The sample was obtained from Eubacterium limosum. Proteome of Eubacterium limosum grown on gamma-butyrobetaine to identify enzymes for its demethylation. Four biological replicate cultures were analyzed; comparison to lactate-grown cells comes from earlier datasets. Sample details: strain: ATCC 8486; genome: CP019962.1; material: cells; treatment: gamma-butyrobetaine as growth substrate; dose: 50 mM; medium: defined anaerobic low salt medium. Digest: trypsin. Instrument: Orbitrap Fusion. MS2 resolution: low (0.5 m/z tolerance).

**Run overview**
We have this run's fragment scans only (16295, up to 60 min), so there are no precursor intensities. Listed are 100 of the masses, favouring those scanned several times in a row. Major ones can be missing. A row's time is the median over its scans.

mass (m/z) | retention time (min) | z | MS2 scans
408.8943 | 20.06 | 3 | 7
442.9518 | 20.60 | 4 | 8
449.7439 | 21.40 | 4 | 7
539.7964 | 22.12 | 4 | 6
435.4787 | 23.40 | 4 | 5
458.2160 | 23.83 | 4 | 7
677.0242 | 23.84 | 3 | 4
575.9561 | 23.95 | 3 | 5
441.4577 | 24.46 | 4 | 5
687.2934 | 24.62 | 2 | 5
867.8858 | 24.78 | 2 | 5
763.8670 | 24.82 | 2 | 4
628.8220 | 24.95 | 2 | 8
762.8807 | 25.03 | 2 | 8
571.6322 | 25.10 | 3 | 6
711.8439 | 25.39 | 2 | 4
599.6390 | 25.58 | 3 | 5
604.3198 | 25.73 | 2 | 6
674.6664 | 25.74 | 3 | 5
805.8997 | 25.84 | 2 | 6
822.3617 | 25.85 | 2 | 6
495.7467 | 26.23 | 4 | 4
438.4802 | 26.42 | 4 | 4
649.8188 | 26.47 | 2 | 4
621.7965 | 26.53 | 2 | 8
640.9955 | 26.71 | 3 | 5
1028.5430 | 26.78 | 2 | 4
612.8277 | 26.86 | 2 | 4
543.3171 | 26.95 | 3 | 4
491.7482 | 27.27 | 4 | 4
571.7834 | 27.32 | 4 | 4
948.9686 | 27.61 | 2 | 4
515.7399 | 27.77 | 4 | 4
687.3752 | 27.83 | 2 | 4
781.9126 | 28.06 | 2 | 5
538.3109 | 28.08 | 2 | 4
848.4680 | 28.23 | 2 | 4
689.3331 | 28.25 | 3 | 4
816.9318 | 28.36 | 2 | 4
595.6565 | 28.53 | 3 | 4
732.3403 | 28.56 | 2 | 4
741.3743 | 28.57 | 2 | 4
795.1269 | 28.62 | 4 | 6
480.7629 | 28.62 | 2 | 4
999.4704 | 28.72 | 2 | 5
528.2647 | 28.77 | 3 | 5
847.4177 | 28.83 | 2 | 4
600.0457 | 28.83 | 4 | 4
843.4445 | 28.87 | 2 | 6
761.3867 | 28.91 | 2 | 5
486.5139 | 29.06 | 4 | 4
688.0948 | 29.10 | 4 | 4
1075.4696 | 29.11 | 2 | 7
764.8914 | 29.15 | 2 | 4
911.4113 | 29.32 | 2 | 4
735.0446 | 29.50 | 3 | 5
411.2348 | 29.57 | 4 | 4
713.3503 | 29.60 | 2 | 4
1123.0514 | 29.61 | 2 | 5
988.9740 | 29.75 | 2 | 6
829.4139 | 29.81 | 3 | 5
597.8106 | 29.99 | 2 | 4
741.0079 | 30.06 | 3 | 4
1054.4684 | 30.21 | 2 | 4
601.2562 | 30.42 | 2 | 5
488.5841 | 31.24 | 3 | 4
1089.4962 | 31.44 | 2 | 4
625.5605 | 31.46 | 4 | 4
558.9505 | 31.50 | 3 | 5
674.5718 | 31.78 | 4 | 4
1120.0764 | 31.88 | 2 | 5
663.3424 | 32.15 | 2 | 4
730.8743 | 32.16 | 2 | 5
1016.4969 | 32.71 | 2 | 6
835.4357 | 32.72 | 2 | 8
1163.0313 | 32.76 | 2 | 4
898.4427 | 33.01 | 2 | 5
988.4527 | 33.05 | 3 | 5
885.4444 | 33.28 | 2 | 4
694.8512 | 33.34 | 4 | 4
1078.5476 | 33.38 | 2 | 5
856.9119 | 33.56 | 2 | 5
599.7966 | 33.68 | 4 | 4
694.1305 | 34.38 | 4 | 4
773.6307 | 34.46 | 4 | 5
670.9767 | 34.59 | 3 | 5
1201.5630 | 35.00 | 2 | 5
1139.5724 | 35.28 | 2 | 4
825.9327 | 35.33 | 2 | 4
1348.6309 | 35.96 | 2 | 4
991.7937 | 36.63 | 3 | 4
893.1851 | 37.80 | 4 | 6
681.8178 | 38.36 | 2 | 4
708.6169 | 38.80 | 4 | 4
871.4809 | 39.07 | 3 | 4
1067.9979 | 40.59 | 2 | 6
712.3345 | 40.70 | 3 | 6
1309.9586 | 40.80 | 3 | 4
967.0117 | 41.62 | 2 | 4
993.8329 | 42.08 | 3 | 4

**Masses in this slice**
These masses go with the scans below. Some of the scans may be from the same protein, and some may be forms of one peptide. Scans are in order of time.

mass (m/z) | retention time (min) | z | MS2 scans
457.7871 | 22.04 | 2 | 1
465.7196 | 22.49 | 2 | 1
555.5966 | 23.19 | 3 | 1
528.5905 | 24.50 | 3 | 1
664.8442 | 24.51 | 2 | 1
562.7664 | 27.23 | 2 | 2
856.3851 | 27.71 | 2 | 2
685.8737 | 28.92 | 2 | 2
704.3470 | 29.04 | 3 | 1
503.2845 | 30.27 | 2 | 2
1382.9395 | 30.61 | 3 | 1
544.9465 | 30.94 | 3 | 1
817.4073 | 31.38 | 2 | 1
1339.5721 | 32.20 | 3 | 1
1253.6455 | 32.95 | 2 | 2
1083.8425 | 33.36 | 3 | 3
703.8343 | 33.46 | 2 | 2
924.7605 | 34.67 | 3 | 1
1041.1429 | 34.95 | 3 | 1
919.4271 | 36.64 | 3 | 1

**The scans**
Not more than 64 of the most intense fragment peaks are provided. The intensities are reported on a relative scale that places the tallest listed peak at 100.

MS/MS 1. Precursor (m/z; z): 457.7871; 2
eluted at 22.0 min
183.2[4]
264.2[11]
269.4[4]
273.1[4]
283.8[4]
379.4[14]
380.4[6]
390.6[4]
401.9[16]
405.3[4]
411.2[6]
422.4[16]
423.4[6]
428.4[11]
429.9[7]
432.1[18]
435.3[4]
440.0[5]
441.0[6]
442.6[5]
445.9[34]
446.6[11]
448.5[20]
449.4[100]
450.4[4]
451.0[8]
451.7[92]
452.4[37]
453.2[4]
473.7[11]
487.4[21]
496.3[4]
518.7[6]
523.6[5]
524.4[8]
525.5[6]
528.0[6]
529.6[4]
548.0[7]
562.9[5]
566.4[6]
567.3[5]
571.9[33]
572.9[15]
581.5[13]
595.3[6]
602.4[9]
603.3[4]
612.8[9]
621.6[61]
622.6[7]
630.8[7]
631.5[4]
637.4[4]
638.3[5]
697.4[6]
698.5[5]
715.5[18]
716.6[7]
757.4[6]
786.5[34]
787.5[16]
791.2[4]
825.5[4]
First choice: KAIDLGVAK, fairly confident, 95% / KAVEINLK, doubtful, 5%
The fragments do not clearly separate these candidates.
Source protein: Class II fructose-1,6-bisphosphate aldolase (fba, A0AAC9W3J7)
Marked peaks, taking the likeliest candidate: 183.2 -> b2-NH3, 411.2 -> b4-NH3, 428.4 -> b4, 487.4 -> y5, 524.4 -> b5-NH3, 602.4 -> y6, 603.3 -> y6 M+1, 715.5 -> y7, 716.6 -> y7 M+1, 786.5 -> y8, 787.5 -> y8 M+1

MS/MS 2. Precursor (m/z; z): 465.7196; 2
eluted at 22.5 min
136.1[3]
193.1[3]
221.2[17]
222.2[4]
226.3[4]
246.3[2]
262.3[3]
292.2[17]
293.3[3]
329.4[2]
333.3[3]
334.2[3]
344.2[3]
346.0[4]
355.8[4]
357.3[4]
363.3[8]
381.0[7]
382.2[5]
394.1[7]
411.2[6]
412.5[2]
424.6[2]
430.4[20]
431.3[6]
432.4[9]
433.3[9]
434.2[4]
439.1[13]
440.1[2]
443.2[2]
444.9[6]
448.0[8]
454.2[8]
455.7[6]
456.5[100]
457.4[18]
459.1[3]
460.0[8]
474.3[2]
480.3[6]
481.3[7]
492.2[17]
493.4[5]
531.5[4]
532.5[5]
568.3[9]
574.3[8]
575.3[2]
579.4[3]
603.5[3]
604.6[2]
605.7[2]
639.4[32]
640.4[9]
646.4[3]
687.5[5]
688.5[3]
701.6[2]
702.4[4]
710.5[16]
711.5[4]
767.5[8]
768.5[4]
First choice: YGAFETSR, confident, 99%
Source protein: Ferredoxin (B2M23_16045, A0AAC9W4B5)
Marked peaks: 193.1 -> a2, 221.2 -> b2, 262.3 -> y2, 292.2 -> b3, 363.3 -> y3, 456.5 -> precursor-H2O++, 474.3 -> y4-H2O, 492.2 -> y4, 493.4 -> y4 M+1, 568.3 -> b5, 639.4 -> y5, 640.4 -> y5 M+1, 710.5 -> y6, 711.5 -> y6 M+1, 767.5 -> y7, 768.5 -> y7 M+1

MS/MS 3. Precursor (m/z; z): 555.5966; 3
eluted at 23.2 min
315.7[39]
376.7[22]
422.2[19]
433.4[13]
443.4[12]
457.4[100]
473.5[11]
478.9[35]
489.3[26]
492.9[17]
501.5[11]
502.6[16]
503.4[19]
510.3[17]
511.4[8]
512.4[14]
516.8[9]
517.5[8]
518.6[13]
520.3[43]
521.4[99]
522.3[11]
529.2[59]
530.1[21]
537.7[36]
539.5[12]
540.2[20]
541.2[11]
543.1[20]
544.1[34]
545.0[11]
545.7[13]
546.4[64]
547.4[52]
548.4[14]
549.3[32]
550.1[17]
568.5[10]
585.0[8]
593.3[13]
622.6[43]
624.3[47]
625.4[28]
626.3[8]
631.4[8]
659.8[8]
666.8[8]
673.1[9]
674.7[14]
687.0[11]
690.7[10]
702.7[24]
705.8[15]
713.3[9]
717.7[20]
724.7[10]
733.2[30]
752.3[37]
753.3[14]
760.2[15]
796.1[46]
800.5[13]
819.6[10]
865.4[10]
First choice: TRAPASSEIQAMC[Carbamidomethyl]DK, confident, 99%
Source protein: Ferredoxin (B2M23_16045, A0AAC9W4B5)
Marked peaks: 422.2 -> y3, 433.4 -> y7++, 457.4 -> b9++, 521.4 -> b10++, 585.0 -> y10++, 622.6 -> b12++, 624.3 -> y5, 659.8 -> y12-H2O++, 702.7 -> b13++, 752.3 -> y6, 753.3 -> y6 M+1, 760.2 -> b14++, 800.5 -> b8, 865.4 -> y7

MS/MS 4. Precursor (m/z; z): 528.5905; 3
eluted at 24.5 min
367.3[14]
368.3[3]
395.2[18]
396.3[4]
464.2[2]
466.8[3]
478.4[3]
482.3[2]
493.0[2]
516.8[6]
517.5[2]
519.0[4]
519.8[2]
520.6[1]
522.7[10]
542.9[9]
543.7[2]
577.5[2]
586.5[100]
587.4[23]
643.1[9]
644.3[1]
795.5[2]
First choice: EGLISEDELHQGEK, fairly confident, 90%
Source protein: Ribosome-recycling factor (frr, A0AAC9QXQ1)
Marked peaks: 395.2 -> b4-H2O, 396.3 -> b4-H2O M+1, 466.8 -> y12+++, 478.4 -> y8++, 522.7 -> precursor-H2O+++, 542.9 -> y9++, 586.5 -> y10++, 643.1 -> y11++

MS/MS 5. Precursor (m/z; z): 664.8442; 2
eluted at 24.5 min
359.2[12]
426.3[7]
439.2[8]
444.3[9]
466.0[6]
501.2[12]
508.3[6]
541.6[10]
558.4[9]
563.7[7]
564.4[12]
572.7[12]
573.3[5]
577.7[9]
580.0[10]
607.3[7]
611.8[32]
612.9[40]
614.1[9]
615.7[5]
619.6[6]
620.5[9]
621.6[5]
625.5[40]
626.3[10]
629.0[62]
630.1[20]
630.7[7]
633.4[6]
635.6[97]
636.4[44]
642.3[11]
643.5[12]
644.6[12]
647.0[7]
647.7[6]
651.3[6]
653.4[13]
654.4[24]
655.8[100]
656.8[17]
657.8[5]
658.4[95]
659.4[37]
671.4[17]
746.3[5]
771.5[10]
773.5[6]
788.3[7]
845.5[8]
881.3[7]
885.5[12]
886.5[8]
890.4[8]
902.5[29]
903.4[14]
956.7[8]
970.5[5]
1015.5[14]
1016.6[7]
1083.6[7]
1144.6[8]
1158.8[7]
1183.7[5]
First choice: AVDSANIPESVAR, confident, 99%
Source protein: GTP pyrophosphokinase (B2M23_10595, A0AAC9QUN6)
Marked peaks: 426.3 -> b5-H2O, 444.3 -> b5, 558.4 -> b6, 580.0 -> y11++, 620.5 -> y12-H2O++, 653.4 -> b7-H2O, 654.4 -> b7-NH3, 655.8 -> precursor-H2O++, 658.4 -> y6, 659.4 -> y6 M+1, 671.4 -> b7, 771.5 -> y7, 885.5 -> y8, 886.5 -> y8 M+1, 1083.6 -> b11, 1158.8 -> y11

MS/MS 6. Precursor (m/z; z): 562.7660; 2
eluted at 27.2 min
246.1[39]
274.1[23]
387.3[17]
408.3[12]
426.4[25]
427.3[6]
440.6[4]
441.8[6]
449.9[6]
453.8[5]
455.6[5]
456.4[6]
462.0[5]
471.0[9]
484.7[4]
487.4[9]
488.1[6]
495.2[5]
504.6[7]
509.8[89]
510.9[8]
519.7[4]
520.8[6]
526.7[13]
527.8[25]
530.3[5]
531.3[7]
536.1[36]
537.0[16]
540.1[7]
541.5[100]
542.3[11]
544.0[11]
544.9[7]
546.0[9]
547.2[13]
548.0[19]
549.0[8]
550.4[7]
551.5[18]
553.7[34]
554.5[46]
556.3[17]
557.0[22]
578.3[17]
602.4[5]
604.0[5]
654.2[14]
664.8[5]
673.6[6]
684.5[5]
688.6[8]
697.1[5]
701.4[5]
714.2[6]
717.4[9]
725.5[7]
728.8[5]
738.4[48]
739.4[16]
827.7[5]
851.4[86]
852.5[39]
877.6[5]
First choice: C[Carbamidomethyl]ILC[Carbamidomethyl]GLC[Carbamidomethyl]TK, confident, 99%
Source protein: Ferredoxin (B2M23_16045, A0AAC9W4B5)
Marked peaks: 246.1 -> a2, 274.1 -> b2, 387.3 -> b3, 408.3 -> y3, 426.4 -> y7++, 547.2 -> b4, 553.7 -> precursor-H2O++, 578.3 -> y5, 717.4 -> b6, 738.4 -> y6, 739.4 -> y6 M+1, 851.4 -> y7, 852.5 -> y7 M+1

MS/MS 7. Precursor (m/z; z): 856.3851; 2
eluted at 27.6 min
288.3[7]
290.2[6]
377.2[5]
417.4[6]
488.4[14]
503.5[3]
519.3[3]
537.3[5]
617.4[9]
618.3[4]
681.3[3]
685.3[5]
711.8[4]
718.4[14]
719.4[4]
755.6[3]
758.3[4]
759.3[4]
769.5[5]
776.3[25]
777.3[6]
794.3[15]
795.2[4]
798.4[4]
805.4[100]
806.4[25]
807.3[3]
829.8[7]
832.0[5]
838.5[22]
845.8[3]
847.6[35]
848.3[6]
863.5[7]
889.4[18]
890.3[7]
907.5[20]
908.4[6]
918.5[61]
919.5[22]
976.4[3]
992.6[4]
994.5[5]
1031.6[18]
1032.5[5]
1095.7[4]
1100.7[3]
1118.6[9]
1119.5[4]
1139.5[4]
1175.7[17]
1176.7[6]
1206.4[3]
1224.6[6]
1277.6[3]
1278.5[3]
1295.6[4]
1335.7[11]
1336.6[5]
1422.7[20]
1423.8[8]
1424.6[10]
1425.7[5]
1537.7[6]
First choice: C[Carbamidomethyl]ESC[Carbamidomethyl]GSIISTEAELR, confident, 99%
Source protein: Ferredoxin (B2M23_16045, A0AAC9W4B5)
Marked peaks: 288.3 -> y2, 290.2 -> b2, 377.2 -> b3, 417.4 -> y3, 488.4 -> y4, 519.3 -> b4-H2O, 537.3 -> b4, 617.4 -> y5, 618.3 -> y5 M+1, 681.3 -> b6, 718.4 -> y6, 719.4 -> y6 M+1, 776.3 -> b7-H2O, 777.3 -> b7-H2O M+1, 794.3 -> b7, 795.2 -> b7 M+1, 805.4 -> y7, 806.4 -> y7 M+1, 847.6 -> precursor-H2O++, 889.4 -> b8-H2O, 890.3 -> b8-H2O M+1, 907.5 -> b8, 908.4 -> b8 M+1, 918.5 -> y8, 919.5 -> y8 M+1, 976.4 -> b9-H2O, 994.5 -> b9, 1031.6 -> y9, 1032.5 -> y9 M+1, 1100.7 -> y10-H2O, 1118.6 -> y10, 1119.5 -> y10 M+1, 1175.7 -> y11, 1176.7 -> y11 M+1, 1206.4 -> b11-H2O, 1224.6 -> b11, 1277.6 -> b12-H2O, 1295.6 -> b12, 1335.7 -> y12, 1336.6 -> y12 M+1, 1422.7 -> y13, 1423.8 -> y13 M+1, 1424.6 -> b13, 1425.7 -> b13 M+1, 1537.7 -> b14

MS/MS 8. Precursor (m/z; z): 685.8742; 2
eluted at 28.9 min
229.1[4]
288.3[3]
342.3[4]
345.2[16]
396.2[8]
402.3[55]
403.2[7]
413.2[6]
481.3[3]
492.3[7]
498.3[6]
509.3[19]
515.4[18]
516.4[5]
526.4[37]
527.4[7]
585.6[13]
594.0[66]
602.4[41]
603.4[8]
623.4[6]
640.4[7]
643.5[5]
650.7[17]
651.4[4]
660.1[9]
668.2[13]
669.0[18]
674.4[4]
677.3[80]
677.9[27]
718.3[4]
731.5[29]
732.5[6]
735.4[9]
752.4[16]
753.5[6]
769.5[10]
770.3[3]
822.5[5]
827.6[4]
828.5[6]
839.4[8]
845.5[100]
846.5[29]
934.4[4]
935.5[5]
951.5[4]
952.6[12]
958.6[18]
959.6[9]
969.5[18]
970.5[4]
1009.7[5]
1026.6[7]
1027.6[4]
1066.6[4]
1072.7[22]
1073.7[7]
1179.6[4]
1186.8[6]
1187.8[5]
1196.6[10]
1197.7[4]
First choice: ALNNLNESLGGLR, confident, 99%
Source protein: Ribosome-recycling factor (frr, A0AAC9QXQ1)
Marked peaks: 288.3 -> y2, 345.2 -> y3, 396.2 -> b4-NH3, 402.3 -> y4, 403.2 -> y4 M+1, 413.2 -> b4, 509.3 -> b5-NH3, 515.4 -> y5, 516.4 -> y5 M+1, 526.4 -> b5, 527.4 -> b5 M+1, 594.0 -> y11++, 602.4 -> y6, 603.4 -> y6 M+1, 623.4 -> b6-NH3, 640.4 -> b6, 650.7 -> y12++, 677.3 -> precursor-H2O++, 731.5 -> y7, 732.5 -> y7 M+1, 752.4 -> b7-NH3, 753.5 -> b7-NH3 M+1, 769.5 -> b7, 770.3 -> b7 M+1, 839.4 -> b8-NH3, 845.5 -> y8, 846.5 -> y8 M+1, 951.5 -> b9-H2O, 952.6 -> b9-NH3, 958.6 -> y9, 959.6 -> y9 M+1, 969.5 -> b9, 970.5 -> b9 M+1, 1009.7 -> b10-NH3, 1026.6 -> b10, 1027.6 -> b10 M+1, 1066.6 -> b11-NH3, 1072.7 -> y10, 1073.7 -> y10 M+1, 1179.6 -> b12-NH3, 1186.8 -> y11, 1187.8 -> y11 M+1, 1196.6 -> b12, 1197.7 -> b12 M+1

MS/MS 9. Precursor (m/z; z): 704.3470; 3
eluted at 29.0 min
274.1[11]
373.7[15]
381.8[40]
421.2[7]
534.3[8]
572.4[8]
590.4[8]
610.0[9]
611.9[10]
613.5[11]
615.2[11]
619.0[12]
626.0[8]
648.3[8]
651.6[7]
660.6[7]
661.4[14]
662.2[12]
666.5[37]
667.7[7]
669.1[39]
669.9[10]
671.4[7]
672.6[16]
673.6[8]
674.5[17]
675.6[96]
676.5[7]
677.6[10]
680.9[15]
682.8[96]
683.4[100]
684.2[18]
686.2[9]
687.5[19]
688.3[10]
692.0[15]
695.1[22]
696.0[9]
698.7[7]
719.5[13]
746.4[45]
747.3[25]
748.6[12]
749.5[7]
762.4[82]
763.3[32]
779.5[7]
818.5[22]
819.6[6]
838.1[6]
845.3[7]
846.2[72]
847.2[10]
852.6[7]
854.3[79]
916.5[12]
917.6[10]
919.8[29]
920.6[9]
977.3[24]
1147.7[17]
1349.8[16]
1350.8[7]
First choice: TGDMPLVLHGGTGIPDEM[Oxidation]VR, confident, 98%
Source protein: Class II fructose-1,6-bisphosphate aldolase (fba, A0AAC9W3J7)
Marked peaks: 274.1 -> y2 or b3, 381.8 -> y6++, 421.2 -> y3, 590.4 -> b12++, 610.0 -> b13-H2O++, 613.5 -> y17+++, 615.2 -> b6, 619.0 -> b13++, 648.3 -> y5-NH3, 666.5 -> b14-H2O++, 675.6 -> b14++, 698.7 -> precursor-H2O+++, 762.4 -> y6, 763.3 -> y6 M+1, 846.2 -> b17++, 854.3 -> y16++, 919.8 -> y17++ or b18++, 977.3 -> y18++, 1147.7 -> y11, 1349.8 -> b14, 1350.8 -> b14 M+1

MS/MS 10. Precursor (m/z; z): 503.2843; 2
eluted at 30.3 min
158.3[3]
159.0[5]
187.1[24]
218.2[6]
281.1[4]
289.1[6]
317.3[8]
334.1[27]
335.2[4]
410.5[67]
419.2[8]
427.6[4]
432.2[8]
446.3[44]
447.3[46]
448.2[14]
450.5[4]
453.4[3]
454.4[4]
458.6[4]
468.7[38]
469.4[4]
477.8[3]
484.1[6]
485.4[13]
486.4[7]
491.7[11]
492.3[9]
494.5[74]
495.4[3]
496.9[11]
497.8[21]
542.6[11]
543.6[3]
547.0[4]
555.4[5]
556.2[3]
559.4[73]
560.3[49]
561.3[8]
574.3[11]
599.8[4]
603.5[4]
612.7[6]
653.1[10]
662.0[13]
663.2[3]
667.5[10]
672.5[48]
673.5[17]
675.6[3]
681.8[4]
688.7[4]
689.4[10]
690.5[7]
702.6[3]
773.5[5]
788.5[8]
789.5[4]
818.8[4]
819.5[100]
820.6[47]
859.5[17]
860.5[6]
First choice: GEFLLEVAK, confident, 99%
Source protein: Ferredoxin (B2M23_16045, A0AAC9W4B5)
Marked peaks: 159.0 -> a2, 187.1 -> b2, 218.2 -> y2, 317.3 -> y3, 334.1 -> b3, 410.5 -> y7++, 419.2 -> a4, 446.3 -> y4, 447.3 -> b4, 448.2 -> b4 M+1, 494.5 -> precursor-H2O++, 559.4 -> y5, 672.5 -> y6, 673.5 -> y6 M+1, 689.4 -> b6, 788.5 -> b7, 789.5 -> b7 M+1, 819.5 -> y7, 820.6 -> y7 M+1, 859.5 -> b8, 860.5 -> b8 M+1

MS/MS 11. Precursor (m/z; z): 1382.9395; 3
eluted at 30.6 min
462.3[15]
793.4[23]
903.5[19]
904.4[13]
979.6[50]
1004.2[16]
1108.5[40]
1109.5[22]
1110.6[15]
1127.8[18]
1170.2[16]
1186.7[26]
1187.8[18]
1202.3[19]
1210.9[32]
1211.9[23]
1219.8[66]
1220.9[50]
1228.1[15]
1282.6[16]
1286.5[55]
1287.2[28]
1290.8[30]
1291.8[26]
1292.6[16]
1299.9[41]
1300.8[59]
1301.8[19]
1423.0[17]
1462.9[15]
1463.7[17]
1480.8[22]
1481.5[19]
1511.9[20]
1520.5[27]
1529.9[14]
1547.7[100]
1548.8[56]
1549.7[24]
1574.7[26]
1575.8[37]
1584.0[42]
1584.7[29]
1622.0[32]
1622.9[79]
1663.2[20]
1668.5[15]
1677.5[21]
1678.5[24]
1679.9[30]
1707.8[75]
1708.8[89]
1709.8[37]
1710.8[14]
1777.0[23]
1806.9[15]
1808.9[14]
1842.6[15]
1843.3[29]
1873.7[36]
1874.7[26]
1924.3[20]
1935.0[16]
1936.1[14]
First choice: KVATPYENPSVDC[Carbamidomethyl]IGC[Carbamidomethyl]TSC[Carbamidomethyl]AQVC[Carbamidomethyl]PTGAIEWSEDGETR with an M+2 precursor, leaning, 80% / KVATPYENPSVDC[Carbamidomethyl]IGC[Carbamidomethyl]TSC[Carbamidomethyl]AQ[Deamidated]VC[Carbamidomethyl]PTGAIEWSEDGETR with an M+1 precursor, doubtful, 15%
Either deamidation, or the instrument picked a heavier isotope.
Source protein: Ferredoxin (B2M23_16045, A0AAC9W4B5)
Marked peaks, taking the likeliest candidate: 462.3 -> y4, 793.4 -> y7, 903.5 -> b8, 904.4 -> b8 M+1, 979.6 -> y8, 1108.5 -> y9, 1109.5 -> y9 M+1, 1170.2 -> b21++, 1186.7 -> b11, 1187.8 -> b11 M+1, 1219.8 -> b22++, 1286.5 -> y23++, 1290.8 -> b23-H2O++, 1299.9 -> b23++, 1423.0 -> y25++, 1462.9 -> b27++, 1529.9 -> y27++, 1547.7 -> y14, 1548.8 -> y14 M+1, 1574.7 -> b14 or b29-H2O++, 1584.0 -> b29++, 1622.0 -> y29++, 1707.8 -> y15, 1708.8 -> y15 M+1, 1806.9 -> y16, 1842.6 -> b33++, 1873.7 -> y33++, 1924.3 -> y34++, 1935.0 -> y17, 1936.1 -> y17 M+1

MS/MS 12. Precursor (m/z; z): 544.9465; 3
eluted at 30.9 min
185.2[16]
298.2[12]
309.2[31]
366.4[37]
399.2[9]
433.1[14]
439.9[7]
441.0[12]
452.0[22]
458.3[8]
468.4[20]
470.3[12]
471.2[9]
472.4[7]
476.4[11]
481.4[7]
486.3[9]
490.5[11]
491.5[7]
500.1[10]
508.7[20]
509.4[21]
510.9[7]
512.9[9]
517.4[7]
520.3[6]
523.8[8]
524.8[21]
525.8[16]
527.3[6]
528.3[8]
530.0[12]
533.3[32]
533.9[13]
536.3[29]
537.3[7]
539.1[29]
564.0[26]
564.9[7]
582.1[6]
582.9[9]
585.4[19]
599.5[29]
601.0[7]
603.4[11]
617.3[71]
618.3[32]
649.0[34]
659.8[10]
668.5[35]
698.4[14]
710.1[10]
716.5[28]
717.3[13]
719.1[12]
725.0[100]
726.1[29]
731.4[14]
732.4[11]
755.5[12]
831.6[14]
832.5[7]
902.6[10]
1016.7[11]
First choice: AILTADLGFNPSNDGK, confident, 99%
Source protein: Ribosome-recycling factor (frr, A0AAC9QXQ1)
Marked peaks: 185.2 -> b2, 298.2 -> b3, 309.2 -> y6++, 366.4 -> y7++, 399.2 -> b4, 433.1 -> y4, 439.9 -> y8++, 452.0 -> b9++, 468.4 -> y9++, 470.3 -> b5, 508.7 -> b10++, 520.3 -> y5, 524.8 -> y10++, 539.1 -> precursor-H2O+++, 582.1 -> y11++, 585.4 -> b6, 601.0 -> b12++, 617.3 -> y6, 618.3 -> y6 M+1, 649.0 -> b13-H2O++, 668.5 -> y13++, 698.4 -> b7, 725.0 -> y14++, 731.4 -> y7, 755.5 -> b8, 902.6 -> b9, 1016.7 -> b10

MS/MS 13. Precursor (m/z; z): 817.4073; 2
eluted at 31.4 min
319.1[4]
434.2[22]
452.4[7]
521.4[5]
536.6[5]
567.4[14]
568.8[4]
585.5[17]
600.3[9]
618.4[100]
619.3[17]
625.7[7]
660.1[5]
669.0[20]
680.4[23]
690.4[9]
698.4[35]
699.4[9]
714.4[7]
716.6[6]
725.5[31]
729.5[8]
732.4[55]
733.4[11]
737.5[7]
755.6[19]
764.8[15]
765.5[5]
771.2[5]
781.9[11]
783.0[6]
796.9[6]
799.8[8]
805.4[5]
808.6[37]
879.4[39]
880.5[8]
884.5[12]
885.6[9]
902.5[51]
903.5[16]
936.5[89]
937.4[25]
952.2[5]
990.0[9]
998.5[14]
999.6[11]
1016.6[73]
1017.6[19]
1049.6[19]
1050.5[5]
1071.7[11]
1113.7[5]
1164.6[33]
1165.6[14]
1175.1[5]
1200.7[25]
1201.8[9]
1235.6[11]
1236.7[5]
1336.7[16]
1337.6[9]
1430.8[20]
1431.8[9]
Relative to scan 12, this peptide measures about 0.98 Da heavier. Shared peaks include that scan's b6, b7, b8, b9, b10, y13++ and y14++.
First choice: AILTADLGFNPSN[Deamidated]DGK, fairly confident, 95%
Source protein: Ribosome-recycling factor (frr, A0AAC9QXQ1)
Marked peaks: 319.1 -> y3, 434.2 -> y4, 452.4 -> b5-H2O, 521.4 -> y5, 567.4 -> b6-H2O, 585.5 -> b6, 600.3 -> y6-H2O, 618.4 -> y6, 619.3 -> y6 M+1, 669.0 -> y13++, 680.4 -> b7-H2O, 698.4 -> b7, 699.4 -> b7 M+1, 714.4 -> y7-H2O, 725.5 -> y14++, 732.4 -> y7, 733.4 -> y7 M+1, 737.5 -> b8-H2O, 755.6 -> b8, 781.9 -> y15++, 808.6 -> precursor-H2O++, 879.4 -> y8, 880.5 -> y8 M+1, 884.5 -> b9-H2O, 885.6 -> b9-H2O M+1, 902.5 -> b9, 903.5 -> b9 M+1, 936.5 -> y9, 937.4 -> y9 M+1, 998.5 -> b10-H2O, 1016.6 -> b10, 1017.6 -> b10 M+1, 1049.6 -> y10, 1050.5 -> y10 M+1, 1113.7 -> b11, 1164.6 -> y11, 1165.6 -> y11 M+1, 1200.7 -> b12, 1201.8 -> b12 M+1, 1235.6 -> y12, 1236.7 -> y12 M+1, 1336.7 -> y13, 1337.6 -> y13 M+1, 1430.8 -> b14, 1431.8 -> b14 M+1

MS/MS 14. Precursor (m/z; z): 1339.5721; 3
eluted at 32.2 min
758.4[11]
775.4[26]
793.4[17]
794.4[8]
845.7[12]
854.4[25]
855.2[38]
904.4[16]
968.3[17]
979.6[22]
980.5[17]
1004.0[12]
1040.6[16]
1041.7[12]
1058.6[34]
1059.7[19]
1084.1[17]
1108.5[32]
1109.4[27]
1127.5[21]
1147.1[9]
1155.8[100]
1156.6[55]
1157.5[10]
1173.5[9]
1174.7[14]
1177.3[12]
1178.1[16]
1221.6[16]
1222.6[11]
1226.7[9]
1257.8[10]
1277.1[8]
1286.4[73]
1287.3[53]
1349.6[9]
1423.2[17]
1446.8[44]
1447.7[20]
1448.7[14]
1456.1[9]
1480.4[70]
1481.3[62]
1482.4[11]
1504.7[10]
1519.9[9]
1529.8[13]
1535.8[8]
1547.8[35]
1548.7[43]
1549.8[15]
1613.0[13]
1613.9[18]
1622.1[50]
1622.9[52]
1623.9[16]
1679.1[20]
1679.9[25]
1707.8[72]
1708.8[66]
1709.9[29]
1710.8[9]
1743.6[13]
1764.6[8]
First choice: VATPYENPSVDC[Carbamidomethyl]IGC[Carbamidomethyl]TSC[Carbamidomethyl]AQVC[Carbamidomethyl]PTGAIEWSEDGETR, confident, 99%
Source protein: Ferredoxin (B2M23_16045, A0AAC9W4B5)
Marked peaks: 758.4 -> b7-NH3, 775.4 -> b7 or y7-H2O, 793.4 -> y7, 794.4 -> y7 M+1, 854.4 -> b8-H2O or y15++, 979.6 -> y8, 980.5 -> y8 M+1, 1040.6 -> b10-H2O, 1041.7 -> b10-H2O M+1, 1058.6 -> b10, 1059.7 -> b10 M+1, 1108.5 -> y9, 1109.4 -> y9 M+1, 1155.8 -> b21++, 1173.5 -> b11, 1221.6 -> y10, 1222.6 -> y10 M+1, 1226.7 -> b22-H2O++, 1257.8 -> y22++, 1286.4 -> y23++, 1349.6 -> y12, 1446.8 -> b13, 1447.7 -> b13 M+1, 1480.4 -> y26++, 1519.9 -> b28++, 1529.8 -> y27++, 1547.8 -> y14, 1548.7 -> y14 M+1, 1613.0 -> b29++ or y29-H2O++, 1622.1 -> y29++, 1679.1 -> y30++, 1707.8 -> y15, 1708.8 -> y15 M+1, 1743.6 -> y31++

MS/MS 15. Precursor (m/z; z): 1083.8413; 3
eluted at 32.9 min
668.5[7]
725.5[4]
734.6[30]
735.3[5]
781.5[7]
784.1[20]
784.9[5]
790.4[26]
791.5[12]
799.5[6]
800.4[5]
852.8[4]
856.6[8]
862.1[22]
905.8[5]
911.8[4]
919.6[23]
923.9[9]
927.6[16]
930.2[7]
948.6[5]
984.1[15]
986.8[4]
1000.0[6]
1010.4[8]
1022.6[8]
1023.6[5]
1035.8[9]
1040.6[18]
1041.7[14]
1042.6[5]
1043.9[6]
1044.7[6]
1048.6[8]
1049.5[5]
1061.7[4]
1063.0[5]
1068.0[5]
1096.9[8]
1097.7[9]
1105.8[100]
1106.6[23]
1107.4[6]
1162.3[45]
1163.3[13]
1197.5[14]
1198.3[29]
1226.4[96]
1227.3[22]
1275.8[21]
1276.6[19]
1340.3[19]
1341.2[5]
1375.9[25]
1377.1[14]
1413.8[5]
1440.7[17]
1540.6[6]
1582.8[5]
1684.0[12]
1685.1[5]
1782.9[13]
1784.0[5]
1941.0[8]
First choice: GLSLEAEVGAIGGEEDGVVGTGEFADPEEC[Carbamidomethyl]KK, confident, 99%
Source protein: Class II fructose-1,6-bisphosphate aldolase (fba, A0AAC9W3J7)
Marked peaks: 734.6 -> y13++, 781.5 -> b8-H2O, 784.1 -> y14++ or b17-H2O++, 790.4 -> y6, 791.5 -> y6 M+1, 799.5 -> b8, 856.6 -> b9, 862.1 -> y16++, 919.6 -> y17++, 927.6 -> b10, 984.1 -> y18++, 1022.6 -> b11-H2O, 1023.6 -> b11-H2O M+1, 1040.6 -> b11, 1041.7 -> b11 M+1, 1048.6 -> y19++, 1068.0 -> y20-H2O++, 1097.7 -> b12, 1105.8 -> y21++, 1162.3 -> y22++, 1197.5 -> y23++, 1226.4 -> y24++, 1275.8 -> y25++, 1340.3 -> y26++, 1375.9 -> y27++, 1540.6 -> y30++, 1684.0 -> b18, 1685.1 -> b18 M+1, 1782.9 -> b19, 1784.0 -> b19 M+1, 1941.0 -> b21

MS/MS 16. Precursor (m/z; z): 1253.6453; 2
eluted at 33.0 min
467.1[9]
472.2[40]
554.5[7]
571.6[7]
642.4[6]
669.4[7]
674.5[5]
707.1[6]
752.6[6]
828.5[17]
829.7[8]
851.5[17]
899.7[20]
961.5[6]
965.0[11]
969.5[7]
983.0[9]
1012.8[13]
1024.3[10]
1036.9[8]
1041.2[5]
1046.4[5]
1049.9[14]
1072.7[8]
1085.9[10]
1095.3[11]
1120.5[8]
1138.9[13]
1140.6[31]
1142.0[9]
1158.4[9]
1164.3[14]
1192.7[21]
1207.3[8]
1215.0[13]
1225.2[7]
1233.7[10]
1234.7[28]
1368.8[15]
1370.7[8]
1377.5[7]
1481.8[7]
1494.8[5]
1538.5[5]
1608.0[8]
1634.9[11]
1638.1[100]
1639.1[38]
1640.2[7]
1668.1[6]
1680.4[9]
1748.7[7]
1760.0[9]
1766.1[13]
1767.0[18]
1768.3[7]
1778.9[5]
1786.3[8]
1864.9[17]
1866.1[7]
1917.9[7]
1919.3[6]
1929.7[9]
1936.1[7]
First choice: VTVDYYGAPTAIN[Deamidated]QLASVAVPEAR, fairly confident, 90% / VTVDYYGAPTAINQ[Deamidated]LASVAVPEAR, doubtful, 5%
The peaks do not settle the modification site.
Source protein: Ribosome-recycling factor (frr, A0AAC9QXQ1)
Marked peaks, taking the likeliest candidate: 472.2 -> y4, 554.5 -> y5-NH3, 571.6 -> y5, 642.4 -> y6, 828.5 -> y8, 829.7 -> y8 M+1, 851.5 -> b8-H2O, 899.7 -> y9, 965.0 -> y19++, 1012.8 -> y10, 1095.3 -> y21-H2O++, 1120.5 -> b11-H2O, 1138.9 -> b11, 1140.6 -> y11, 1233.7 -> b12-H2O, 1368.8 -> y13, 1494.8 -> b14, 1608.0 -> b15, 1638.1 -> y16, 1639.1 -> y16 M+1, 1766.1 -> y18 or b17, 1864.9 -> b18, 1866.1 -> b18 M+1, 1917.9 -> b19-H2O, 1936.1 -> b19

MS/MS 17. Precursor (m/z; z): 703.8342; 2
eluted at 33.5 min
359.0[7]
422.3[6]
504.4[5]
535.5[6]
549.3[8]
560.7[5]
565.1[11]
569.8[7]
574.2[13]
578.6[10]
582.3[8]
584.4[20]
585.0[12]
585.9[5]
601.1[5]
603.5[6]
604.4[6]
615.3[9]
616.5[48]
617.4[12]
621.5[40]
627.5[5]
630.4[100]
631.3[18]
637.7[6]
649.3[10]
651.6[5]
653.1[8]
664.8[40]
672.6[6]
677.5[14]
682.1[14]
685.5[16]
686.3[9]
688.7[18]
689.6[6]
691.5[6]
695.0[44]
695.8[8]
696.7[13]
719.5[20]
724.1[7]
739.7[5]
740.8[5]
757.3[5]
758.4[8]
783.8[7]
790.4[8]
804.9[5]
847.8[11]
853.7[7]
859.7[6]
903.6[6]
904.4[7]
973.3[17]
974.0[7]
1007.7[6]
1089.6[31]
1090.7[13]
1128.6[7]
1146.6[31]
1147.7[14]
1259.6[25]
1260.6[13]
First choice: SMADVLAHTYGIE, confident, 99%
Source protein: Ferredoxin (B2M23_16045, A0AAC9W4B5)
Marked peaks: 504.4 -> b5, 582.3 -> y5, 621.5 -> b12-H2O++, 630.4 -> b12++, 695.0 -> precursor-H2O++, 719.5 -> y6, 790.4 -> y7, 903.6 -> y8, 1089.6 -> b10, 1090.7 -> b10 M+1, 1128.6 -> b11-H2O, 1146.6 -> b11, 1147.7 -> b11 M+1, 1259.6 -> b12, 1260.6 -> b12 M+1

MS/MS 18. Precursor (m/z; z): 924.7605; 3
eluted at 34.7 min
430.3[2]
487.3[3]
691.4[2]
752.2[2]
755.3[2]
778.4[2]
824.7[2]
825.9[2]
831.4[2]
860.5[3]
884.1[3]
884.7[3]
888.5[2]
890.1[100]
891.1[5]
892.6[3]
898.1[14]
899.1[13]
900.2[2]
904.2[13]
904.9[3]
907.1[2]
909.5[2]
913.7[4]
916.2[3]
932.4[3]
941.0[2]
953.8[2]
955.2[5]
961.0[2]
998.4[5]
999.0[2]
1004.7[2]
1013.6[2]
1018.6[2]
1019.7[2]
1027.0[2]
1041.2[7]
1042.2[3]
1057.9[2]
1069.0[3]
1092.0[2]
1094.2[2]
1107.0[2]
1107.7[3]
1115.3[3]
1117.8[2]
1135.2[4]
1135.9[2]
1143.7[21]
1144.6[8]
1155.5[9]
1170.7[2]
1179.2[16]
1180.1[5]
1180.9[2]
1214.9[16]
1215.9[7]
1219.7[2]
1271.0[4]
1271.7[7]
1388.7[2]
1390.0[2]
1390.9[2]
First choice: AC[Carbamidomethyl]IAAGFSSIM[Oxidation]FDGSHLPFDENIEK, confident, 99%
Source protein: Class II fructose-1,6-bisphosphate aldolase (fba, A0AAC9W3J7)
Marked peaks: 487.3 -> b5, 691.4 -> b7, 824.7 -> y14++, 898.1 -> y15++, 1115.3 -> y19++, 1143.7 -> y20++, 1179.2 -> y21++, 1214.9 -> y22++, 1271.0 -> y23++

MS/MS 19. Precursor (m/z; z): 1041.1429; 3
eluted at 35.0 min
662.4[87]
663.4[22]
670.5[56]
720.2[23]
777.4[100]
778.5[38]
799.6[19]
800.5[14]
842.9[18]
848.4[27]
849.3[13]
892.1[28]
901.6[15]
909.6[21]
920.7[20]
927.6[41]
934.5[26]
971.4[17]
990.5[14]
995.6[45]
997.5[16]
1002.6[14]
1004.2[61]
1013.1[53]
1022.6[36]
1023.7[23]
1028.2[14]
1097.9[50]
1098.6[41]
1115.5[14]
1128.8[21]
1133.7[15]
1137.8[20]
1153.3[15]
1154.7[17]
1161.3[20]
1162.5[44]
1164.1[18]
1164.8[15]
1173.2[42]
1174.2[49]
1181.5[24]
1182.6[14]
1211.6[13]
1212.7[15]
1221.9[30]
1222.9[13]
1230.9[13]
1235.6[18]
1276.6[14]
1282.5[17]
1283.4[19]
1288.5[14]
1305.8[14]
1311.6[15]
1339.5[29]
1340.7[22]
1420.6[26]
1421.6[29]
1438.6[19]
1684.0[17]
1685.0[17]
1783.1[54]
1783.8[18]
Compared with scan 15, the neutral mass is about 128.10 Da lighter. Recurring here: scan 15's b8, b10, b18 and b19. Shifted by that mass, divided by the ion's charge: that scan's y6 to 662.4 (y5 here), y13++ to 670.5 (y12++ here), y23++ to 1133.7 (y22++ here), y24++ to 1162.5 (y23++ here), y25++ to 1211.6 (y24++ here).
First choice: GLSLEAEVGAIGGEEDGVVGTGEFADPEEC[Carbamidomethyl]K, confident, 99%
Source protein: Class II fructose-1,6-bisphosphate aldolase (fba, A0AAC9W3J7)
Marked peaks: 662.4 -> y5, 663.4 -> y5 M+1, 670.5 -> y12++, 777.4 -> y6, 778.5 -> y6 M+1, 799.6 -> b8, 848.4 -> y7, 849.3 -> y7 M+1, 892.1 -> b19++, 909.6 -> b10-H2O, 920.7 -> b20++, 927.6 -> b10, 971.4 -> b21++, 990.5 -> b22-H2O++, 995.6 -> y8, 1004.2 -> y19-H2O++, 1013.1 -> y19++, 1022.6 -> b11-H2O, 1023.7 -> b11-H2O M+1, 1097.9 -> y21++ or b12, 1128.8 -> b24-H2O++, 1133.7 -> y22++, 1137.8 -> b24++, 1154.7 -> b13, 1162.5 -> y23++, 1164.1 -> b25-H2O++, 1173.2 -> b25++, 1181.5 -> y10, 1182.6 -> y10 M+1, 1211.6 -> y24++, 1230.9 -> b26++, 1282.5 -> y11, 1311.6 -> y26++, 1339.5 -> y12, 1340.7 -> y12 M+1, 1420.6 -> y13-H2O, 1421.6 -> y13-NH3, 1438.6 -> y13, 1684.0 -> b18, 1685.0 -> b18 M+1, 1783.1 -> b19

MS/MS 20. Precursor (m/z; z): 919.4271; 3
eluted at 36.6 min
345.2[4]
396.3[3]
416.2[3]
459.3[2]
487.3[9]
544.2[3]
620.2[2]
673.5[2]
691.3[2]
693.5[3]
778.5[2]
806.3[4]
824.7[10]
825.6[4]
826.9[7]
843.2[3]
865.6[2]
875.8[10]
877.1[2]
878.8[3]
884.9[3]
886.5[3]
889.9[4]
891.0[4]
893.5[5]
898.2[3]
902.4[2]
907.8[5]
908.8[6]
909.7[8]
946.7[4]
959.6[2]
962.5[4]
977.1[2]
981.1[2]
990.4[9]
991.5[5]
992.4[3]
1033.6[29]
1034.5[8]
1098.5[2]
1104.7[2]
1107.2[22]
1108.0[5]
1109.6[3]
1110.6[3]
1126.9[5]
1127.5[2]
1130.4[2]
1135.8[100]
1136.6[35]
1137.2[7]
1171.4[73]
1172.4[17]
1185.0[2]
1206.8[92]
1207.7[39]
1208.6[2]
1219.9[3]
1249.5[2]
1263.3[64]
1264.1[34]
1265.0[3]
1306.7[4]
Compared with scan 18, this peptide measures about 16.00 Da lighter. The peaks in common include that scan's b5, b7 and y14++. Moved by the same mass, divided by the ion's charge: that scan's y19++ to 1107.2, y20++ to 1135.8, y21++ to 1171.4, y22++ to 1206.8, y23++ to 1263.3.
First choice: AC[Carbamidomethyl]IAAGFSSIMFDGSHLPFDENIEK, confident, 99%
Source protein: Class II fructose-1,6-bisphosphate aldolase (fba, A0AAC9W3J7)
Marked peaks: 345.2 -> b3, 416.2 -> b4, 487.3 -> b5, 544.2 -> b6, 673.5 -> b7-H2O, 691.3 -> b7, 693.5 -> y12++, 778.5 -> b8, 824.7 -> y14++, 826.9 -> b16++, 865.6 -> b9, 946.7 -> y16++, 990.4 -> y17++, 1033.6 -> y18++, 1104.7 -> y9, 1107.2 -> y19++, 1109.6 -> b11, 1135.8 -> y20++, 1171.4 -> y21++, 1206.8 -> y22++, 1263.3 -> y23++

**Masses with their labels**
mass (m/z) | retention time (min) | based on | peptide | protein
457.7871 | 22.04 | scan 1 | KAIDLGVAK | fba
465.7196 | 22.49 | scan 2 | YGAFETSR | Ferredoxin (A0AAC9W4B5)
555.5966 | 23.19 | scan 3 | TRAPASSEIQAMC[Carbamidomethyl]DK | Ferredoxin (A0AAC9W4B5)
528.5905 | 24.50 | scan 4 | EGLISEDELHQGEK | frr
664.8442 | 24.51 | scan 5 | AVDSANIPESVAR | GTP pyrophosphokinase (A0AAC9QUN6)
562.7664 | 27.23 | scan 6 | C[Carbamidomethyl]ILC[Carbamidomethyl]GLC[Carbamidomethyl]TK | Ferredoxin (A0AAC9W4B5)
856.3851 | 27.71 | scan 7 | C[Carbamidomethyl]ESC[Carbamidomethyl]GSIISTEAELR | Ferredoxin (A0AAC9W4B5)
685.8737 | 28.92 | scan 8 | ALNNLNESLGGLR | frr
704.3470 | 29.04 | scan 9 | TGDMPLVLHGGTGIPDEM[Oxidation]VR | fba
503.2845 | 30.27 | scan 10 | GEFLLEVAK | Ferredoxin (A0AAC9W4B5)
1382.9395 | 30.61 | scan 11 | KVATPYENPSVDC[Carbamidomethyl]IGC[Carbamidomethyl]TSC[Carbamidomethyl]AQVC[Carbamidomethyl]PTGAIEWSEDGETR with an M+2 precursor (uncertain) | Ferredoxin (A0AAC9W4B5)
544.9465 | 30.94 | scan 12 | AILTADLGFNPSNDGK | frr
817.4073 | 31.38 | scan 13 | AILTADLGFNPSN[Deamidated]DGK | frr
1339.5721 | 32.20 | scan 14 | VATPYENPSVDC[Carbamidomethyl]IGC[Carbamidomethyl]TSC[Carbamidomethyl]AQVC[Carbamidomethyl]PTGAIEWSEDGETR | Ferredoxin (A0AAC9W4B5)
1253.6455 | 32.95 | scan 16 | VTVDYYGAPTAIN[Deamidated]QLASVAVPEAR (site uncertain) | frr
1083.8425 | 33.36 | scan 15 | GLSLEAEVGAIGGEEDGVVGTGEFADPEEC[Carbamidomethyl]KK | fba
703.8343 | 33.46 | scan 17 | SMADVLAHTYGIE | Ferredoxin (A0AAC9W4B5)
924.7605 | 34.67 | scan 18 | AC[Carbamidomethyl]IAAGFSSIM[Oxidation]FDGSHLPFDENIEK | fba
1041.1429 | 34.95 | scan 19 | GLSLEAEVGAIGGEEDGVVGTGEFADPEEC[Carbamidomethyl]K | fba
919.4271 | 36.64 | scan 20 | AC[Carbamidomethyl]IAAGFSSIMFDGSHLPFDENIEK | fba

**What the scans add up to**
- Scans 1, 9, 15, 18, 19 and 20: 5 peptides of Class II fructose-1,6-bisphosphate aldolase (fba, A0AAC9W3J7). These scans cover residues 93-117, 129-160 and 199-227 of its 289 residues.
- Scans 2, 3, 6, 7, 10, 11, 14 and 17: 8 peptides of Ferredoxin (B2M23_16045, A0AAC9W4B5). These scans cover residues 16-24, 94-116, 125-133, 153-189, 201-215 and 236-248 of its 248 residues.
- Scans 4, 8, 12, 13 and 16: 4 peptides of Ribosome-recycling factor (frr, A0AAC9QXQ1). These scans cover residues 16-28, 40-63, 81-96 and 145-158 of its 185 residues.